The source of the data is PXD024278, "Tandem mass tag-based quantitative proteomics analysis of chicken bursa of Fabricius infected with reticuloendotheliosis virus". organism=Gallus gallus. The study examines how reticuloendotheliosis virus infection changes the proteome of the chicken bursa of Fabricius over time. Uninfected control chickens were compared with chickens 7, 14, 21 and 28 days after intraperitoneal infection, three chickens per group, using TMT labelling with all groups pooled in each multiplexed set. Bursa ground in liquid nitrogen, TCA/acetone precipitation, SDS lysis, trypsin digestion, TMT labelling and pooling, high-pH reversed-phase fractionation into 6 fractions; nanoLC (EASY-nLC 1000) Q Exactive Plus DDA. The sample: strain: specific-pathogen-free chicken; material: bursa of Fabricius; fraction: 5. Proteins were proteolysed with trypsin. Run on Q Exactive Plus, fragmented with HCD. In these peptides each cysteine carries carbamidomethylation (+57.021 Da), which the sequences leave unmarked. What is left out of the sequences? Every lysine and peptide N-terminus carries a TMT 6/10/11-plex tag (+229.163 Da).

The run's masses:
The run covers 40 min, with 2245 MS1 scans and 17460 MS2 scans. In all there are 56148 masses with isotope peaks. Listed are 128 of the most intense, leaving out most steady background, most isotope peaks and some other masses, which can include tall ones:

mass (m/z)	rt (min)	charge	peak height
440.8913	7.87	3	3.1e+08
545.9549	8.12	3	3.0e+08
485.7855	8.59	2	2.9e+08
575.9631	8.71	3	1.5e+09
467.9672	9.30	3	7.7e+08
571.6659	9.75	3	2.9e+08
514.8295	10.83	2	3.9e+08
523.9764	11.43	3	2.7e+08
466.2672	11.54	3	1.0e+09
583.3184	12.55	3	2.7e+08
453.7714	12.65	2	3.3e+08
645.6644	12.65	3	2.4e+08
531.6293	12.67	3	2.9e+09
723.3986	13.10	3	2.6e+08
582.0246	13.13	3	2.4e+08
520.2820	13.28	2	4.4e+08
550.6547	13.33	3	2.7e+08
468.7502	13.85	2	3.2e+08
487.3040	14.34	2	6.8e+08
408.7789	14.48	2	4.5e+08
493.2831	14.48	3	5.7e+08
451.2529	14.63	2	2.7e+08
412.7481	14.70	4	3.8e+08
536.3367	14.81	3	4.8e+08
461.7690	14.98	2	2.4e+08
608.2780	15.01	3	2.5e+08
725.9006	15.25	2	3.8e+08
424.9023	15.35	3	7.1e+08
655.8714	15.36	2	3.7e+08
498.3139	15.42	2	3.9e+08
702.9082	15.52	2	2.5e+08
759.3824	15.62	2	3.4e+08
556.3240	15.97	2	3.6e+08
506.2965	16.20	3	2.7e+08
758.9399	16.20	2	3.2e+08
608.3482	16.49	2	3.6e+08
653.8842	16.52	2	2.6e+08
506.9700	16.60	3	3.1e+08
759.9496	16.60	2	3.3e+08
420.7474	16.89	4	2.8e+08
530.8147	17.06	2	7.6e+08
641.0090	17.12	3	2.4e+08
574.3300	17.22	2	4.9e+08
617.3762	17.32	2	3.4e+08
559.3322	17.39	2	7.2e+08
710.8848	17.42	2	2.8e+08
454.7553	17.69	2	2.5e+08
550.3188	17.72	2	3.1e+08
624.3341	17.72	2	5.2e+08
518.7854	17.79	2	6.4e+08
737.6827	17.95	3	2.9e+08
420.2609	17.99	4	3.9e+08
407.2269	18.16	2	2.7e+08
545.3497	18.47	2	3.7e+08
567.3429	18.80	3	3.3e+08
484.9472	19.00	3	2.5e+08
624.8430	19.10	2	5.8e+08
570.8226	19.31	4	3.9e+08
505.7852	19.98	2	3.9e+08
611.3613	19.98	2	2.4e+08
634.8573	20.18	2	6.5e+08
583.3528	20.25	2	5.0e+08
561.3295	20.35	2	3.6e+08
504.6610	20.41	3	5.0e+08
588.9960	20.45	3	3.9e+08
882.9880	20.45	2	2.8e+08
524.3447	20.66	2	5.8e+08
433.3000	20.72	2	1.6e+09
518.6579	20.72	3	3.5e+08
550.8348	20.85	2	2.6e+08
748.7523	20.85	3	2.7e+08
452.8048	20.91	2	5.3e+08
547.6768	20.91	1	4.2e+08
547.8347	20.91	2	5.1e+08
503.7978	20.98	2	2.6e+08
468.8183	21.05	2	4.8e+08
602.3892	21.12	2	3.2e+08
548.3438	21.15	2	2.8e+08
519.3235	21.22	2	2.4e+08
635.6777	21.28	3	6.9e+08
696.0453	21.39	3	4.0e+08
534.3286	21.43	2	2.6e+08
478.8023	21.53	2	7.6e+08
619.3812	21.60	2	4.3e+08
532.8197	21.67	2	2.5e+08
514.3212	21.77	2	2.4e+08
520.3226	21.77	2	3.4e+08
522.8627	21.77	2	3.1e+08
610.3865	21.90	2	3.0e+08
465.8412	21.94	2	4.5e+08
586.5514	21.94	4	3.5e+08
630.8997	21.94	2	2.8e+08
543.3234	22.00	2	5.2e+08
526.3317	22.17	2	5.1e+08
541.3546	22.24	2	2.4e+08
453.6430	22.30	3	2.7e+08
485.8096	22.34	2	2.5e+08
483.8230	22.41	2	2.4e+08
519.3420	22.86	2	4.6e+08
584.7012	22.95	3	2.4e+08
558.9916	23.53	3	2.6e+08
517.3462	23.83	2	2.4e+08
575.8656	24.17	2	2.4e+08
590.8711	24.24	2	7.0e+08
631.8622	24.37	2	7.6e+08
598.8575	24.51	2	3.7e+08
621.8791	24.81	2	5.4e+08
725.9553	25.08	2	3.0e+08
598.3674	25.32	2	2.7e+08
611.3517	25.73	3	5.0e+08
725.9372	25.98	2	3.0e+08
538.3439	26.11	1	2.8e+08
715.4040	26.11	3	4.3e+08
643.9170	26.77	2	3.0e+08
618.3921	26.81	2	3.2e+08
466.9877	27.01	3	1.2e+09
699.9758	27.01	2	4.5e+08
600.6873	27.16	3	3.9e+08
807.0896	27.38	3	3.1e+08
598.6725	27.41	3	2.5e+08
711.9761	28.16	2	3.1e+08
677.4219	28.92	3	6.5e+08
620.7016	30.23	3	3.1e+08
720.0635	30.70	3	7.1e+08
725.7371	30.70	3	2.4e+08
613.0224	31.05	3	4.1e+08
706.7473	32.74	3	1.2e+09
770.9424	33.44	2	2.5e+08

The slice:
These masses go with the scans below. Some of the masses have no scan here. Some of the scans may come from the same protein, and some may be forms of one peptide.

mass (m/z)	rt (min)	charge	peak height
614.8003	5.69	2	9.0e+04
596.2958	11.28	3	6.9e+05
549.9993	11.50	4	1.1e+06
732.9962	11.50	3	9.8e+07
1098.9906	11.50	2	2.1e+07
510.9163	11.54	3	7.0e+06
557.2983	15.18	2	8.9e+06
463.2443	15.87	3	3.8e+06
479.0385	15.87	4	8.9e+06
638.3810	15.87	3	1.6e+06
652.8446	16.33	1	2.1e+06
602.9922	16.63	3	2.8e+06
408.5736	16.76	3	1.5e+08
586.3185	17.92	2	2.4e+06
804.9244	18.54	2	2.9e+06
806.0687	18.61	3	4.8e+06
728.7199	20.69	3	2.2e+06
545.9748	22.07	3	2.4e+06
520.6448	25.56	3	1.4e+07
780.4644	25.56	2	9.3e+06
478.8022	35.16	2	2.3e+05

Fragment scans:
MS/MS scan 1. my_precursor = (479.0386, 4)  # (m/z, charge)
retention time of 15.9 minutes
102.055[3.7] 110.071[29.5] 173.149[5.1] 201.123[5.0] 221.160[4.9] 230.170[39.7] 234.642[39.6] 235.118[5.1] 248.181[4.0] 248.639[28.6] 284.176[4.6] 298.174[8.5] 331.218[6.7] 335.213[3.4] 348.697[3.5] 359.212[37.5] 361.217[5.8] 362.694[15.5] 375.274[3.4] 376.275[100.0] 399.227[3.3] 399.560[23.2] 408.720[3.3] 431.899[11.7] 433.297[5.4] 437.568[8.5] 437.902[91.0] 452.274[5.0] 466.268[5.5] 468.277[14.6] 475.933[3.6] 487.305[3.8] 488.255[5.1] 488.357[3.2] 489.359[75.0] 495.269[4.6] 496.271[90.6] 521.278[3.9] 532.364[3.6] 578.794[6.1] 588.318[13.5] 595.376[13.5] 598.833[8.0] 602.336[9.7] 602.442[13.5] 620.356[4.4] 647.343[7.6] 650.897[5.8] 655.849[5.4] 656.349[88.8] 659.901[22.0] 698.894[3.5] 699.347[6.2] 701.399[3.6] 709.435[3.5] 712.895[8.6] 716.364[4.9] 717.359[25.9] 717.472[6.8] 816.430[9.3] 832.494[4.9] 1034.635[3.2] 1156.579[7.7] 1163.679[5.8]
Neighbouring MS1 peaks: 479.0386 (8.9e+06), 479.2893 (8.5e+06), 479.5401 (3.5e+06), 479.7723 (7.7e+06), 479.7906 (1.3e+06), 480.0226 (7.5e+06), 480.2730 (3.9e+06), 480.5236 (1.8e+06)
Rank 1: EHVEKDDIIK
Probability correct: 99%
Source protein: BBSome complex member BBS5 (BBS5, A0A8V0ZXY6)
Annotation: 376.275 (y1), 489.359 (y2), 602.442 (y3), 717.472 (y4), 832.494 (y5), 595.376 (y6++), 659.901 (y7++), 709.435 (y8++), 359.212 (b1), 496.271 (b2), 248.639 (b2++), 298.174 (b3++), 362.694 (b4++), 361.217 (b5+++), 598.833 (b6++), 399.560 (b6+++), 656.349 (b7++), 437.902 (b7+++), 712.895 (b8++), 650.897 (y7-H2O++), 647.343 (b7-H2O++), 331.218 (a1), 468.277 (a2), 487.305 (EK internal), 588.318 (KDD internal), 602.336 (EKD internal), 701.399 (VEKD internal), 717.359 (EKDD internal), 102.055 (E immonium), 110.071 (H immonium), 230.170 (intact tag)

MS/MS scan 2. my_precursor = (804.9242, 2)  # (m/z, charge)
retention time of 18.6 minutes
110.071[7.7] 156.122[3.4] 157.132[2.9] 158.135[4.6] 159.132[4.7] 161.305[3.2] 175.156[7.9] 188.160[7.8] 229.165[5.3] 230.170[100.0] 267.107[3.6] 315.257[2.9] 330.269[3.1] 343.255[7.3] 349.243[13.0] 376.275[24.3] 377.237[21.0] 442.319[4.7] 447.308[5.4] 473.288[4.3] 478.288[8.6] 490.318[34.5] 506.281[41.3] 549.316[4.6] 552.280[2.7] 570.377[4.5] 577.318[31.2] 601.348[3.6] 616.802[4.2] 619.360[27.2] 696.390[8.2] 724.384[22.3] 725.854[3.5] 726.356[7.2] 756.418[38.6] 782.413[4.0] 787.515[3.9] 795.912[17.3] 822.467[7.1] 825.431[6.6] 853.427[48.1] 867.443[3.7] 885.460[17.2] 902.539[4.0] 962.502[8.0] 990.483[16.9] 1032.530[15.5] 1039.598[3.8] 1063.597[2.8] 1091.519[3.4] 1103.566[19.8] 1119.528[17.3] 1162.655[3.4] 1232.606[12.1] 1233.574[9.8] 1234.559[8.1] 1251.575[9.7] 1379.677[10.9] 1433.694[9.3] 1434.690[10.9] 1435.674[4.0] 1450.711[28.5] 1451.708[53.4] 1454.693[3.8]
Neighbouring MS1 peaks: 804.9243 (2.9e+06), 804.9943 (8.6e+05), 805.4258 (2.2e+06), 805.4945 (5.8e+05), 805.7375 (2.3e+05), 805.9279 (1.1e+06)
Rank 1: FEAFEHENK
Probability correct: 99%
Source protein: Vacuolar protein sorting-associated protein 29 (VPS29, Q5ZIL2)
Annotation: 376.275 (y1), 490.318 (y2), 619.360 (y3), 756.418 (y4), 885.460 (y5), 1032.530 (y6), 1103.566 (y7), 1232.606 (y8), 616.802 (y8++), 377.237 (b1), 506.281 (b2), 577.318 (b3), 724.384 (b4), 853.427 (b5), 990.483 (b6), 1119.528 (b7), 1233.574 (b8), 473.288 (y2-NH3), 601.348 (y3-H2O), 867.443 (y5-H2O), 349.243 (a1), 478.288 (a2), 549.316 (a3), 696.390 (a4), 825.431 (a5), 795.912 (p-H2O++), 267.107 (EH internal), 110.071 (H immonium), 230.170 (intact tag)

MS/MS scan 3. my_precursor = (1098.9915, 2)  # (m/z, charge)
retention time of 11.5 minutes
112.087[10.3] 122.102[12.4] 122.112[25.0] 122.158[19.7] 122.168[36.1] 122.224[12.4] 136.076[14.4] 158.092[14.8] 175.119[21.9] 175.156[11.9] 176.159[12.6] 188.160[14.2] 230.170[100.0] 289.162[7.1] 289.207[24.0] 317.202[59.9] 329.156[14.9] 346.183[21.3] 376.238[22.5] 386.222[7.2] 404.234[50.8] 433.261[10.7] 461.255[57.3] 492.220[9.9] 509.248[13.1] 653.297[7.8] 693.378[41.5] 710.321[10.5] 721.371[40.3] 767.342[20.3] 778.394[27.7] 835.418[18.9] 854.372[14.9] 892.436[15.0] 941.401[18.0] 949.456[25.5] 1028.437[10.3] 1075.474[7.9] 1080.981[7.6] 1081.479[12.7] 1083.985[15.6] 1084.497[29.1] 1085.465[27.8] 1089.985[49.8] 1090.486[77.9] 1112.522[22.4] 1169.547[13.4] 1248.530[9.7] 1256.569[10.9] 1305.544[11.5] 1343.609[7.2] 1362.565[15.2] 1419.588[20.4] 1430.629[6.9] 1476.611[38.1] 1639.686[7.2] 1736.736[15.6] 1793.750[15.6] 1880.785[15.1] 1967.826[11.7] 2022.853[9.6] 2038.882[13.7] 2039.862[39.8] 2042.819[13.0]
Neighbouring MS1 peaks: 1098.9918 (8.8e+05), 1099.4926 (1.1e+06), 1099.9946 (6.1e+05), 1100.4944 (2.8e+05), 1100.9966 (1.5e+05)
Rank 1: SSGPYGGGGYGSSSGGGSYGGGR
Probability correct: 99%
Source protein: RRM domain-containing protein (RCJMB04_6o1, Q5ZLB3)
Annotation: 175.119 (y1), 289.162 (y3), 346.183 (y4), 509.248 (y5), 653.297 (y7), 710.321 (y8), 767.342 (y9), 854.372 (y10), 941.401 (y11), 1028.437 (y12), 1085.465 (y13), 1248.530 (y14), 1305.544 (y15), 1362.565 (y16), 1419.588 (y17), 1476.611 (y18), 1639.686 (y19), 1736.736 (y20), 1793.750 (y21), 1880.785 (y22), 317.202 (b1), 404.234 (b2), 461.255 (b3), 721.371 (b5), 778.394 (b6), 835.418 (b7), 892.436 (b8), 949.456 (b9), 1112.522 (b10), 1169.547 (b11), 1256.569 (b12), 1343.609 (b13), 1430.629 (b14), 2022.853 (b22), 158.092 (y1-NH3), 329.156 (y4-NH3), 492.220 (y5-NH3), 386.222 (b2-H2O), 289.207 (a1), 376.238 (a2), 433.261 (a3), 693.378 (a5), 1089.985 (p-H2O++), 1090.486 (p-NH3++), 112.087 (R-NH3 immonium), 136.076 (Y immonium), 230.170 (intact tag)

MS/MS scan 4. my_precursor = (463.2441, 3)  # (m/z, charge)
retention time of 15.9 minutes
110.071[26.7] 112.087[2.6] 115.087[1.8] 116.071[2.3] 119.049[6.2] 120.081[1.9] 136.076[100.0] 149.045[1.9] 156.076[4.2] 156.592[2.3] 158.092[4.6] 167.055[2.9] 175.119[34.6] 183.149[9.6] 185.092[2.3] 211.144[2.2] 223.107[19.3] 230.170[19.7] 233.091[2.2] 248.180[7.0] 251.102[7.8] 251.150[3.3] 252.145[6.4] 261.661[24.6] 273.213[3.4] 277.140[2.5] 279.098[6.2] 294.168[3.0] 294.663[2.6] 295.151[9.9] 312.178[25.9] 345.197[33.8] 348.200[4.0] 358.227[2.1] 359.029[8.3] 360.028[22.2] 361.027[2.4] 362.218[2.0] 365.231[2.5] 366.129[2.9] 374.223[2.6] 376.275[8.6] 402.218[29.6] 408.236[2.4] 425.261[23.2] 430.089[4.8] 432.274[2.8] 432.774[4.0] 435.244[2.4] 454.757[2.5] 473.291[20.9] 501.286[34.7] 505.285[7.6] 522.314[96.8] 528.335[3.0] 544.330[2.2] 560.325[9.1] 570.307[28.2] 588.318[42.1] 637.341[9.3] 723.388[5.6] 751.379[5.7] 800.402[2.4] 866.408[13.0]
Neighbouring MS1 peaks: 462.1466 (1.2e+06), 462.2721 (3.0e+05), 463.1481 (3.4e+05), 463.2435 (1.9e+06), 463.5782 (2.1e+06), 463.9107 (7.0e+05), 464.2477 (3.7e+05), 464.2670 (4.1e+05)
Rank 1: N[+0.9840]GVSYDPLHR
Probability correct: 99%
Source protein: CCAAT/enhancer-binding protein zeta (RCJMB04_24e3, Q5ZIQ7)
Annotation: 175.119 (y1), 312.178 (y2), 156.592 (y2++), 425.261 (y3), 522.314 (y4), 261.661 (y4++), 637.341 (y5), 800.402 (y6), 345.197 (b1), 402.218 (b2), 501.286 (b3), 588.318 (b4), 751.379 (b5), 866.408 (b6), 158.092 (y1-NH3), 294.168 (y2-H2O), 295.151 (y2-NH3), 408.236 (y3-NH3), 505.285 (y4-NH3), 570.307 (b4-H2O), 374.223 (a2), 473.291 (a3), 560.325 (a4), 723.388 (a5), 183.149 (PL-CO internal), 211.144 (PL internal), 223.107 (SY-CO internal), 233.091 (SY-H2O internal), 251.102 (SY internal), 251.150 (LH internal), 279.098 (YD internal), 348.200 (PLH internal), 366.129 (SYD internal), 110.071 (H immonium), 112.087 (R-NH3 immonium), 136.076 (Y immonium), 230.170 (intact tag)

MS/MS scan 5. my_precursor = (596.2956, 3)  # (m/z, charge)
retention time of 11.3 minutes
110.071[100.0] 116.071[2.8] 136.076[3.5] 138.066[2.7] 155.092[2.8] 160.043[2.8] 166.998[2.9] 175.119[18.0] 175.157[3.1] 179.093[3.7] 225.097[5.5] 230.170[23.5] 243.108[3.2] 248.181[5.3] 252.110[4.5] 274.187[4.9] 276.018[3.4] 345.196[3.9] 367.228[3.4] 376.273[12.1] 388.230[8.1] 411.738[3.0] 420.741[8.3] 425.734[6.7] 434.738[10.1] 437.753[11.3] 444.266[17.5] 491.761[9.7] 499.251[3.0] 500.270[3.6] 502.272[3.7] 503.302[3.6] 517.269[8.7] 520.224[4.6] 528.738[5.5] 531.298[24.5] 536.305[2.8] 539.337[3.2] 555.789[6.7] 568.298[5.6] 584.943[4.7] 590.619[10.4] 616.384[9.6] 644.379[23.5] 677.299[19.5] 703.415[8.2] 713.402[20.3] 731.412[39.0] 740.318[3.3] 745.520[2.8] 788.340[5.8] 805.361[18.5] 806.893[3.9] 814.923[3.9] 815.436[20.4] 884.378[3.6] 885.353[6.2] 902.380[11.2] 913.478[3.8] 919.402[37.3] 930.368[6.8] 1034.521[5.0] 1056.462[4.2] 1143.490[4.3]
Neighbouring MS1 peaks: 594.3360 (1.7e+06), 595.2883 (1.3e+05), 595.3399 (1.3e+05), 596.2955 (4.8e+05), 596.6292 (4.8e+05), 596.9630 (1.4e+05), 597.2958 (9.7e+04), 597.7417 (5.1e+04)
Rank 1: VN[+0.9840]SLSHNQCENVR
Probability correct: 98%
Source protein: Origin recognition complex subunit 3 (ORC3, A0A8V0XEB0)
Annotation: 175.119 (y1), 274.187 (y2), 388.230 (y3), 517.269 (y4), 677.299 (y5), 805.361 (y6), 919.402 (y7), 1056.462 (y8), 528.738 (y8++), 1143.490 (y9), 444.266 (b2), 531.298 (b3), 644.379 (b4), 731.412 (b5), 434.738 (b6++), 491.761 (b7++), 555.789 (b8++), 788.340 (y6-NH3), 902.380 (y7-NH3), 520.224 (y8-NH3++), 713.402 (b5-H2O), 425.734 (b6-H2O++), 503.302 (a3), 616.384 (a4), 703.415 (a5), 590.619 (p-NH3+++), 225.097 (SH internal), 243.108 (NQ internal), 252.110 (HN internal), 110.071 (H immonium), 230.170 (intact tag)

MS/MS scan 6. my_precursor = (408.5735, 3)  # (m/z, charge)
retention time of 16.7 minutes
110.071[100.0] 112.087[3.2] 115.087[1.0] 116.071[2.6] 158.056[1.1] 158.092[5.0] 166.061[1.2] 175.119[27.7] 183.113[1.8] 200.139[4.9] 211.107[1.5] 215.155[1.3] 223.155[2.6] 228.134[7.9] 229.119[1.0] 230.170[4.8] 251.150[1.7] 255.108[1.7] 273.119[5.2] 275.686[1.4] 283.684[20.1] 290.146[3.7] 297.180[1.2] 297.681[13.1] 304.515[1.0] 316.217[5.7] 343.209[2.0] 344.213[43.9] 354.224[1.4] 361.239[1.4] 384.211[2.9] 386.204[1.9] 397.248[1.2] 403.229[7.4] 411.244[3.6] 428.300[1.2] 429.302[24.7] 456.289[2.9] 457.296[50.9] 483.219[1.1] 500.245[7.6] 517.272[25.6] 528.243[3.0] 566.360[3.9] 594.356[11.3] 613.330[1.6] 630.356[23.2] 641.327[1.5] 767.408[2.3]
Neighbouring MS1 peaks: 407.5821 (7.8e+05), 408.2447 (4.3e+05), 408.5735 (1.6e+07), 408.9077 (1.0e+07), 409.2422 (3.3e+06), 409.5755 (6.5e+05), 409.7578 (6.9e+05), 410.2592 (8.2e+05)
Rank 1: LNHENIVR
Probability correct: 70%
Source protein: eIF-2-alpha kinase GCN2 (EIF2AK4, A0A8V0ZWC7), if the peptide is right
Annotation: 175.119 (y1), 630.356 (y5), 767.408 (y6), 384.211 (y6++), 457.296 (b2), 594.356 (b3), 297.681 (b3++), 158.092 (y1-NH3), 613.330 (y5-NH3), 429.302 (a2), 566.360 (a3), 200.139 (NI-CO internal), 228.134 (NI internal), 110.071 (H immonium), 112.087 (R-NH3 immonium), 230.170 (intact tag)

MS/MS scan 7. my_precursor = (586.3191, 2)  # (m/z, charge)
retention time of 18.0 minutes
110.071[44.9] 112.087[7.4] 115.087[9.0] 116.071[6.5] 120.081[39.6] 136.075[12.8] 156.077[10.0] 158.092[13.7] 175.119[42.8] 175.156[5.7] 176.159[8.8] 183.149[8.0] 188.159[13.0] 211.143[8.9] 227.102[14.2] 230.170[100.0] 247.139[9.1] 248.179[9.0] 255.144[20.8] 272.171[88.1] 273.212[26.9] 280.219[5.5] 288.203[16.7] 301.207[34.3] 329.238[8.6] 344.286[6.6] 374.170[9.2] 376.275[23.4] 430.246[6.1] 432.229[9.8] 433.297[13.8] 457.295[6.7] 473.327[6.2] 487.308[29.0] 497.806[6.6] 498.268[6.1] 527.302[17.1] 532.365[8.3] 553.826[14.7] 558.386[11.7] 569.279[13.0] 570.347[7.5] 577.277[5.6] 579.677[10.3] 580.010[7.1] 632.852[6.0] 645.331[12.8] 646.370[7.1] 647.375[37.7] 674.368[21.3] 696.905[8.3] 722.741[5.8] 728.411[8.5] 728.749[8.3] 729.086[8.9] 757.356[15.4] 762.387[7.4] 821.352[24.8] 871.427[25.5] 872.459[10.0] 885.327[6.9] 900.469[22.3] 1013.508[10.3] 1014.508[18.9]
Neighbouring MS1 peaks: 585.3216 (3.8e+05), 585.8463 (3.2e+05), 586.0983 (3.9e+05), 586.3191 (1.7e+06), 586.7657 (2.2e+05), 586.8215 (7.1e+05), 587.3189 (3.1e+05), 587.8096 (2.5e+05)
Rank 1: APEFPEPR
Probability correct: 95%
Source protein: Multivesicular body subunit 12A (MVB12A, A0A8V0XG90)
Annotation: 175.119 (y1), 272.171 (y2), 498.268 (y4), 645.331 (y5), 871.427 (y7), 301.207 (b1), 527.302 (b3), 674.368 (b4), 900.469 (b6), 158.092 (y1-NH3), 255.144 (y2-NH3), 757.356 (y6-NH3), 273.212 (a1), 374.170 (PEF internal), 112.087 (R-NH3 immonium), 120.081 (F immonium), 230.170 (intact tag)

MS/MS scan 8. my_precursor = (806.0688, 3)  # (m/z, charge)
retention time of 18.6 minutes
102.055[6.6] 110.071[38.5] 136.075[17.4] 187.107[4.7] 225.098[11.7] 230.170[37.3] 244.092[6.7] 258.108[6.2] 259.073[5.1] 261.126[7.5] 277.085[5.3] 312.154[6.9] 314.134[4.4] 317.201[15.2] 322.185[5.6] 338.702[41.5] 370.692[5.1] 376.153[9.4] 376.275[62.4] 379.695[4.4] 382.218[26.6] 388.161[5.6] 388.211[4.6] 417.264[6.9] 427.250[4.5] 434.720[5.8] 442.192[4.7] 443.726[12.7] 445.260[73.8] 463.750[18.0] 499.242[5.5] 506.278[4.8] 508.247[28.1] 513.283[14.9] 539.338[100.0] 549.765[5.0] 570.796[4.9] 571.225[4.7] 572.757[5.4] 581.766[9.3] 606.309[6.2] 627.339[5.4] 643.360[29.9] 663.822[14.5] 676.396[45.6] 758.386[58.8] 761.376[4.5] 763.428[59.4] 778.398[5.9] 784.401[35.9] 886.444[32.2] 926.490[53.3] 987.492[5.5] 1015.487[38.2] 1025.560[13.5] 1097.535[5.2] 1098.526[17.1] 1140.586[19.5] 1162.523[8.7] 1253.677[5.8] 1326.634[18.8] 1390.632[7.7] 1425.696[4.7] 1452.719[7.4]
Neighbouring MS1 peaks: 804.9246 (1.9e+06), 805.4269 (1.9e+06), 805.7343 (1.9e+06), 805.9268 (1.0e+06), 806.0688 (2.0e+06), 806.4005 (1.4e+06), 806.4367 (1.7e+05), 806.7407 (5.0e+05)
Rank 1: SQPTDQEM[+15.9949]LDVYSHYK selected as M+1
Probability correct: 99%
Source protein: Acyl-CoA-binding protein (DBI, Q9PRL8)
Annotation: 376.275 (y1), 539.338 (y2), 676.396 (y3), 338.702 (y3++), 763.428 (y4), 382.218 (y4++), 926.490 (y5), 463.750 (y5++), 1025.560 (y6), 513.283 (y6++), 1140.586 (y7), 570.796 (y7++), 1253.677 (y8), 627.339 (y8++), 317.201 (b1), 445.260 (b2), 643.360 (b4), 758.386 (b5), 886.444 (b6), 1015.487 (b7), 1162.523 (b8), 1390.632 (b10), 427.250 (b2-H2O), 1098.526 (b8-CH4SO), 1326.634 (b10-CH4SO), 1425.696 (b11-CH4SO), 417.264 (a2), 987.492 (a7), 784.401 (p-CH4SO+++), 225.098 (SH internal), 244.092 (DQ internal), 258.108 (QE internal), 259.073 (EM[+15.9949]-H2O internal), 261.126 (M[+15.9949]L internal), 277.085 (EM[+15.9949] internal), 314.134 (PTD internal), 376.153 (M[+15.9949]LD internal), 388.161 (YSH internal), 442.192 (QPTD internal), 102.055 (E immonium), 110.071 (H immonium), 136.075 (Y immonium), 230.170 (intact tag)

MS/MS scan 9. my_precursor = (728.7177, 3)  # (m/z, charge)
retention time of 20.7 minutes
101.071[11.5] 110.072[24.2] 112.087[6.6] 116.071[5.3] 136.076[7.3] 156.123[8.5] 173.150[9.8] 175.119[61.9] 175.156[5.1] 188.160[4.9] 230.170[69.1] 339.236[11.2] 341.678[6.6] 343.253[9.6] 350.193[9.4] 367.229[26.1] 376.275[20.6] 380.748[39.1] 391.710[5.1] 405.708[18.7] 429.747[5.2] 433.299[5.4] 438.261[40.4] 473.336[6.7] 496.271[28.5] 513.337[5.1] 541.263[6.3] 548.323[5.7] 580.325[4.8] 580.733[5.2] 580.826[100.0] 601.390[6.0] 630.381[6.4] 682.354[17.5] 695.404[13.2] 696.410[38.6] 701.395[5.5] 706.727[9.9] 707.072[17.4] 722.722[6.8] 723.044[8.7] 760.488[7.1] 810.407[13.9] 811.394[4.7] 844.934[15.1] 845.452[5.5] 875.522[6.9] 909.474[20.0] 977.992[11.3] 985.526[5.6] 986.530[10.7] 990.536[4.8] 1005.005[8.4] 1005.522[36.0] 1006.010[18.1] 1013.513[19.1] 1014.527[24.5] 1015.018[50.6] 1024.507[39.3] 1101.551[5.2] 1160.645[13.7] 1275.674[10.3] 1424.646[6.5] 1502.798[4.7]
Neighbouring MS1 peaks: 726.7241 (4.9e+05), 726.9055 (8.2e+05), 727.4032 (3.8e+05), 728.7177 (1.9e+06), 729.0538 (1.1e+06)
Rank 1: HEWQVN[+0.9840]GLDDIKDR
Probability correct: 99%
Source protein: Cofilin-2 (CFL2, P21566)
Annotation: 175.119 (y1), 760.488 (y4), 380.748 (y4++), 875.522 (y5), 438.261 (y5++), 990.536 (y6), 1160.645 (y8), 580.826 (y8++), 1275.674 (y9), 1502.798 (y11), 844.934 (y12++), 367.229 (b1), 496.271 (b2), 682.354 (b3), 341.678 (b3++), 810.407 (b4), 405.708 (b4++), 909.474 (b5), 1024.507 (b6), 541.263 (b7++), 1424.646 (b10), 1005.522 (b13++), 630.381 (y3-NH3), 429.747 (y5-NH3++), 339.236 (a1), 722.722 (p-H2O+++), 723.044 (p-NH3+++), 101.071 (Q immonium), 110.072 (H immonium), 112.087 (R-NH3 immonium), 230.170 (intact tag)

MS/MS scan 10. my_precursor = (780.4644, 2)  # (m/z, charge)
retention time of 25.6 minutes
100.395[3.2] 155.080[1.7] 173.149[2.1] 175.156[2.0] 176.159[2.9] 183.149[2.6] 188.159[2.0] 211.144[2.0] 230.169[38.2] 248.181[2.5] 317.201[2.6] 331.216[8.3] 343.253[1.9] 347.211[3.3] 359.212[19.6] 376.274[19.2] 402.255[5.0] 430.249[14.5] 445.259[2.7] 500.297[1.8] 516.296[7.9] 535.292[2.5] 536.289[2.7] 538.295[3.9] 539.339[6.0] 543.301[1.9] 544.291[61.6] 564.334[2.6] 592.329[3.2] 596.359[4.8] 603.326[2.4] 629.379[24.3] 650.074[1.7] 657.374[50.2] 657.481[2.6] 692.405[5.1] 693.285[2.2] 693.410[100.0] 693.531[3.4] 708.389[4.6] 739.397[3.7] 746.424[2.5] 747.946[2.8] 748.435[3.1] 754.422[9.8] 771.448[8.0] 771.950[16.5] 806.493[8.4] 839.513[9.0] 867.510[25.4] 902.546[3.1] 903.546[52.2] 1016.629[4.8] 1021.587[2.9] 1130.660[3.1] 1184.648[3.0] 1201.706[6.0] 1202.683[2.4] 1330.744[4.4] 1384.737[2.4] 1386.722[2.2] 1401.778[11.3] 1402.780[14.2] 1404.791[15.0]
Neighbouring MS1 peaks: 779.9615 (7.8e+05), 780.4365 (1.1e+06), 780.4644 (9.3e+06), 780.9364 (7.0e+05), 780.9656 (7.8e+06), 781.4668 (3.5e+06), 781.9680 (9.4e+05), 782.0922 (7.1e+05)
Rank 1: EANLPLPGYK
Probability correct: 99%
Source protein: Plastin-3 (PLS3, A0A1D5PE96)
Annotation: 376.274 (y1), 539.339 (y2), 596.359 (y3), 693.410 (y4), 806.493 (y5), 903.546 (y6), 1016.629 (y7), 1201.706 (y9), 359.212 (b1), 430.249 (b2), 544.291 (b3), 657.374 (b4), 754.422 (b5), 867.510 (b6), 1021.587 (b8), 1184.648 (b9), 331.216 (a1), 402.255 (a2), 516.296 (a3), 629.379 (a4), 839.513 (a6), 771.448 (p-H2O++), 771.950 (p-NH3++), 155.080 (PG internal), 183.149 (LP-CO internal), 211.144 (LP internal), 230.169 (intact tag)

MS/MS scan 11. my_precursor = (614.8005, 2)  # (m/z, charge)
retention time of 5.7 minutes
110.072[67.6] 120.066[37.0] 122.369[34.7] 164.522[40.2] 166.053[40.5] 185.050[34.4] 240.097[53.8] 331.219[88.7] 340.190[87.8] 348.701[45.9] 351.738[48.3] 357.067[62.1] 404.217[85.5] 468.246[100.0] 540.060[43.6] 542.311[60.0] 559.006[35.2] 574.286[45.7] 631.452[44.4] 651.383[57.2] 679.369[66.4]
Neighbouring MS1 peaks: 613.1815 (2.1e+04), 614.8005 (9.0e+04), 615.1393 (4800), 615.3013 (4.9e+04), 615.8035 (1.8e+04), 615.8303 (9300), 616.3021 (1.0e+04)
Rank 1: none found

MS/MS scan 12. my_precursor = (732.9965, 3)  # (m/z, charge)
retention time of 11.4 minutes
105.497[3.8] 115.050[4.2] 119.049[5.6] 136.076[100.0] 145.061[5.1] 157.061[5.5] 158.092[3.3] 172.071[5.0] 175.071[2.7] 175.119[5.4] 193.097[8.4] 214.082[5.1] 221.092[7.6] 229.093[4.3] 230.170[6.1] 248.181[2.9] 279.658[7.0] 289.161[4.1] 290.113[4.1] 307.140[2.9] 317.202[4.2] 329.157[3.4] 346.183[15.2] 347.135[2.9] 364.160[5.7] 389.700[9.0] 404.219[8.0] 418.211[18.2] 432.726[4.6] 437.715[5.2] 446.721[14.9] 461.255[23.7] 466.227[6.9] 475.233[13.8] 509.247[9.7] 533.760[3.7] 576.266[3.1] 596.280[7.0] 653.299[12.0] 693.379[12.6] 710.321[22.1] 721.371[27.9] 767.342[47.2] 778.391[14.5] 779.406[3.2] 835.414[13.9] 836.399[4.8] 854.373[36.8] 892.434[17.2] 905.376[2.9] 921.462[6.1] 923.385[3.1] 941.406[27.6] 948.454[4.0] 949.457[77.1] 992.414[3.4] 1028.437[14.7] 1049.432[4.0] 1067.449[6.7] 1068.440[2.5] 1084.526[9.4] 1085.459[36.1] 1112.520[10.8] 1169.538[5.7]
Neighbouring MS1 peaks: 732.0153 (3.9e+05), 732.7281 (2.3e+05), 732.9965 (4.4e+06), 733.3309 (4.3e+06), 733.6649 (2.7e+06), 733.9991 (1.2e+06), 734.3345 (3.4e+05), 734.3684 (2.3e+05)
Same neutral mass as scan 3, at another charge and at about the same time. Shared peaks include scan 3's y5, y7, y8, y9, y10, y11, y12 and y13.
Rank 1: SSGPYGGGGYGSSSGGGSYGGGR
Probability correct: 99%
Source protein: RRM domain-containing protein (RCJMB04_6o1, Q5ZLB3)
Annotation: 175.119 (y1), 289.161 (y3), 346.183 (y4), 509.247 (y5), 596.280 (y6), 653.299 (y7), 710.321 (y8), 767.342 (y9), 854.373 (y10), 941.406 (y11), 1028.437 (y12), 1085.459 (y13), 317.202 (b1), 461.255 (b3), 721.371 (b5), 778.391 (b6), 835.414 (b7), 892.434 (b8), 949.457 (b9), 1112.520 (b10), 1169.538 (b11), 158.092 (y1-NH3), 329.157 (y4-NH3), 1067.449 (y13-H2O), 1068.440 (y13-NH3), 693.379 (a5), 921.462 (a9), 1084.526 (a10), 115.050 (GG internal), 145.061 (SG internal), 157.061 (SS-H2O internal), 172.071 (GGG internal), 175.071 (SS internal), 193.097 (YG-CO internal), 221.092 (YG internal), 229.093 (GGGG internal), 136.076 (Y immonium), 230.170 (intact tag)

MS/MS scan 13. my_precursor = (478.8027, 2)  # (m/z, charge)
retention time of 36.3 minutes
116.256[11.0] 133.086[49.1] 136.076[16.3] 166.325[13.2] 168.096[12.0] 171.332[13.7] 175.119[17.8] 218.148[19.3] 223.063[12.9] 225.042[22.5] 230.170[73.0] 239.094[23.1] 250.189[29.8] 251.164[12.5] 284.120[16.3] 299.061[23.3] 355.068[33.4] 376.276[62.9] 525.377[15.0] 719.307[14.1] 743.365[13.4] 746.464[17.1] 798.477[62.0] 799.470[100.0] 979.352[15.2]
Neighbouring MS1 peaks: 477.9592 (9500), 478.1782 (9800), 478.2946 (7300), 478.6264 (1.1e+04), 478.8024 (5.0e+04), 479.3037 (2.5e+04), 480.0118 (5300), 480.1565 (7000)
Rank 1: unknown

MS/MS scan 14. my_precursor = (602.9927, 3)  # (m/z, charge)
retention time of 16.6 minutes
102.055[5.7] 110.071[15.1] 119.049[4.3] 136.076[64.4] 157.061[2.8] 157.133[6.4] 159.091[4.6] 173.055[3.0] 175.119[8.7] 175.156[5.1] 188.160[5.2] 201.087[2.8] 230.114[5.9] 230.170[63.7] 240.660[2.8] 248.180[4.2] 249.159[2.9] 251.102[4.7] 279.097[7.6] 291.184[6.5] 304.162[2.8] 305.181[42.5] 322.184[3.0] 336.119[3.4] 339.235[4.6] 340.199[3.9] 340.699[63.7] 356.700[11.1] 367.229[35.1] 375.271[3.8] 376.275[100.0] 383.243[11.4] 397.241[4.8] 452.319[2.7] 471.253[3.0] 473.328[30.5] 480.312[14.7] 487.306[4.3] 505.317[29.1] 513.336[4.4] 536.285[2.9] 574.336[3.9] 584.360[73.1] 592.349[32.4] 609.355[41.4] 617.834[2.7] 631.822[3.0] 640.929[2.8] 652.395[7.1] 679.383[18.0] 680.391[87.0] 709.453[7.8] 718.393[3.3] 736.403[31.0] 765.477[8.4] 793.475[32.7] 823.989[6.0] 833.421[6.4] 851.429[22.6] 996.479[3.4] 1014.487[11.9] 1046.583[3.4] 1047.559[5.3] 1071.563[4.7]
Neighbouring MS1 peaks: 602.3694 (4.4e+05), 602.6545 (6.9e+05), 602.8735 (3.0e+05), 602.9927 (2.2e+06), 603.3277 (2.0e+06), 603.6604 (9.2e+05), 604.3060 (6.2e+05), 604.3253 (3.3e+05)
Rank 1: HIEAIYDGSSEK
Probability correct: 99%
Source protein: Cysteine--tRNA ligase, cytoplasmic (CARS, A0A8V0ZQK7)
Annotation: 376.275 (y1), 505.317 (y2), 592.349 (y3), 679.383 (y4), 736.403 (y5), 851.429 (y6), 1014.487 (y7), 367.229 (b1), 480.312 (b2), 240.660 (b2++), 609.355 (b3), 305.181 (b3++), 680.391 (b4), 340.699 (b4++), 793.475 (b5), 397.241 (b5++), 1071.563 (b7), 536.285 (b7++), 487.306 (y2-H2O), 574.336 (y3-H2O), 718.393 (y5-H2O), 833.421 (y6-H2O), 996.479 (y7-H2O), 339.235 (a1), 452.319 (a2), 652.395 (a4), 765.477 (a5), 173.055 (DG internal), 201.087 (EA internal), 251.102 (YD-CO internal), 279.097 (YD internal), 336.119 (YDG internal), 102.055 (E immonium), 110.071 (H immonium), 136.076 (Y immonium), 230.170 (intact tag)

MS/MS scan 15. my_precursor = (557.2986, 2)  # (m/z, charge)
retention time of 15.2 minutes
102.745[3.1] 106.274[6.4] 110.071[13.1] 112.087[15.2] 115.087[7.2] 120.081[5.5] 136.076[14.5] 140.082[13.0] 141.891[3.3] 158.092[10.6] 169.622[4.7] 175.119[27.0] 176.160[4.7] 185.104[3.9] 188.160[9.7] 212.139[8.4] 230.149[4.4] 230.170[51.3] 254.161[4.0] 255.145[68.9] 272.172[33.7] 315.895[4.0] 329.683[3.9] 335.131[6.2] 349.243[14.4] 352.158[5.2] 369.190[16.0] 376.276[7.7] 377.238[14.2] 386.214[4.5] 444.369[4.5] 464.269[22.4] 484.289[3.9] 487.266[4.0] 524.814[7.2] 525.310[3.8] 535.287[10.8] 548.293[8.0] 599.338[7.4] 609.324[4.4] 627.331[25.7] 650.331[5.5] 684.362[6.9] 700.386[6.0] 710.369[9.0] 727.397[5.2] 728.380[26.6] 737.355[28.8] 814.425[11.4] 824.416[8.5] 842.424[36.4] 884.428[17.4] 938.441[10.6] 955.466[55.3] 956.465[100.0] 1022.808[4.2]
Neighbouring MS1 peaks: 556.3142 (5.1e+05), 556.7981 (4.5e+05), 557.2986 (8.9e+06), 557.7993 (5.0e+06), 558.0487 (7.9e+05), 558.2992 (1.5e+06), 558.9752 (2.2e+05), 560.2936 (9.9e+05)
Rank 1: FSYTNPR
Probability correct: 99%
Source protein: Prostaglandin-H2 D-isomerase (PTGDS, A0A8V1A8R1)
Annotation: 175.119 (y1), 272.172 (y2), 386.214 (y3), 487.266 (y4), 737.355 (y6), 377.238 (b1), 464.269 (b2), 627.331 (b3), 728.380 (b4), 842.424 (b5), 158.092 (y1-NH3), 254.161 (y2-H2O), 255.145 (y2-NH3), 369.190 (y3-NH3), 609.324 (b3-H2O), 710.369 (b4-H2O), 824.416 (b5-H2O), 349.243 (a1), 599.338 (a3), 700.386 (a4), 814.425 (a5), 548.293 (p-H2O++), 112.087 (R-NH3 immonium), 120.081 (F immonium), 136.076 (Y immonium), 230.170 (intact tag)

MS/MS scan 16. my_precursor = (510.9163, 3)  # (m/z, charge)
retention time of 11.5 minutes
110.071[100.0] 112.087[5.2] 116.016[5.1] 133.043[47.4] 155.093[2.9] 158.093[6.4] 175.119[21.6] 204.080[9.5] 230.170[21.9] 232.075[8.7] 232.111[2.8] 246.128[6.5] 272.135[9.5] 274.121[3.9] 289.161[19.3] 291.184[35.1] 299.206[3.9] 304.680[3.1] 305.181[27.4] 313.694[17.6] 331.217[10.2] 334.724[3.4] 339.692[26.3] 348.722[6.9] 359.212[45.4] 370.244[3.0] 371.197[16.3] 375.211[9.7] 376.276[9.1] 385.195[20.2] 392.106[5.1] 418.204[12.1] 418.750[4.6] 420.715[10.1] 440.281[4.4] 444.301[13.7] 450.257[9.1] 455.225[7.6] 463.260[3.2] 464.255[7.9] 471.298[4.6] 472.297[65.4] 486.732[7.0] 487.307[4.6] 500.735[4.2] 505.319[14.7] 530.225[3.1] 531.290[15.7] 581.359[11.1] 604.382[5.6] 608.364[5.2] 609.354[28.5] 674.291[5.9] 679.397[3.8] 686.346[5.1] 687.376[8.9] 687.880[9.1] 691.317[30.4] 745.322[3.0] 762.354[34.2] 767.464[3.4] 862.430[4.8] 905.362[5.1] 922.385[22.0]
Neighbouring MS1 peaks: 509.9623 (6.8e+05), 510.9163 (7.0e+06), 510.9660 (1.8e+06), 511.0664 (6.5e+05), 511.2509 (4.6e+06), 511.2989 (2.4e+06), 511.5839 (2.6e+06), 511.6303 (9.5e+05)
Rank 1: ELHCACLENR
Probability correct: 99%
Source protein: Origin recognition complex subunit 3 (ORC3, A0A8V0XEB0)
Annotation: 175.119 (y1), 289.161 (y2), 418.204 (y3), 531.290 (y4), 691.317 (y5), 762.354 (y6), 922.385 (y7), 530.225 (y8++), 359.212 (b1), 472.297 (b2), 609.354 (b3), 305.181 (b3++), 385.195 (b4++), 420.715 (b5++), 158.093 (y1-NH3), 272.135 (y2-NH3), 674.291 (y5-NH3), 745.322 (y6-NH3), 905.362 (y7-NH3), 331.217 (a1), 444.301 (a2), 581.359 (a3), 204.080 (CA-CO internal), 232.075 (CA internal), 246.128 (CL-CO internal), 274.121 (CL internal), 392.106 (CAC internal), 110.071 (H immonium), 112.087 (R-NH3 immonium), 133.043 (C(cam) immonium), 230.170 (intact tag)

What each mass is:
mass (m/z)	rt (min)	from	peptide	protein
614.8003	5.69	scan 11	no label	-
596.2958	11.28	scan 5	VN[+0.9840]SLSHNQCENVR	ORC3
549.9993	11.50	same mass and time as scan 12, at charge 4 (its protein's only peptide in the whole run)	SSGPYGGGGYGSSSGGGSYGGGR	RRM domain-containing protein (Q5ZLB3) (rests on one peptide)
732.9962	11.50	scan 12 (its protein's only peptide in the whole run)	SSGPYGGGGYGSSSGGGSYGGGR	RRM domain-containing protein (Q5ZLB3) (rests on one peptide)
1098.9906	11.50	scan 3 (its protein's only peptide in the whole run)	SSGPYGGGGYGSSSGGGSYGGGR	RRM domain-containing protein (Q5ZLB3) (rests on one peptide)
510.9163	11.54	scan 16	ELHCACLENR	ORC3
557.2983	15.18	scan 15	FSYTNPR	PTGDS
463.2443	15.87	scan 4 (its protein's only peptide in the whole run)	N[+0.9840]GVSYDPLHR	CCAAT/enhancer-binding protein zeta (Q5ZIQ7) (rests on one peptide)
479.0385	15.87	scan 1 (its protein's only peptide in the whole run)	EHVEKDDIIK	BBS5 (rests on one peptide)
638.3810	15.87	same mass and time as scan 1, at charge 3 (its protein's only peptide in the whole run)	EHVEKDDIIK	BBS5 (rests on one peptide)
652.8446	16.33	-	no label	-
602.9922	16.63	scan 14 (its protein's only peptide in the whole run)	HIEAIYDGSSEK	CARS (rests on one peptide)
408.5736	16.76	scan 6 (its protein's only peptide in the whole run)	LNHENIVR (uncertain)	EIF2AK4, if the peptide is right (rests on one peptide)
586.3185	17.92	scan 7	APEFPEPR	MVB12A
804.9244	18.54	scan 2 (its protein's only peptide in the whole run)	FEAFEHENK	VPS29 (rests on one peptide)
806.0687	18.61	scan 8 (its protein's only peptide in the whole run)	SQPTDQEM[+15.9949]LDVYSHYK selected as M+1	DBI (rests on one peptide)
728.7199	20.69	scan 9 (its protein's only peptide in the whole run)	HEWQVN[+0.9840]GLDDIKDR	CFL2 (rests on one peptide)
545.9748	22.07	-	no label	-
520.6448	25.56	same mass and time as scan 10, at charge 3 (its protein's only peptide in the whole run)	EANLPLPGYK	PLS3 (rests on one peptide)
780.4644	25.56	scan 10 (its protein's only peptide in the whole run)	EANLPLPGYK	PLS3 (rests on one peptide)
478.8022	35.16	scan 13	no label	-

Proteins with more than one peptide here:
- Scans 5 and 16: 2 peptides of Origin recognition complex subunit 3 (ORC3, A0A8V0XEB0). These scans cover residues 356-368 and 438-447 of its 713 residues.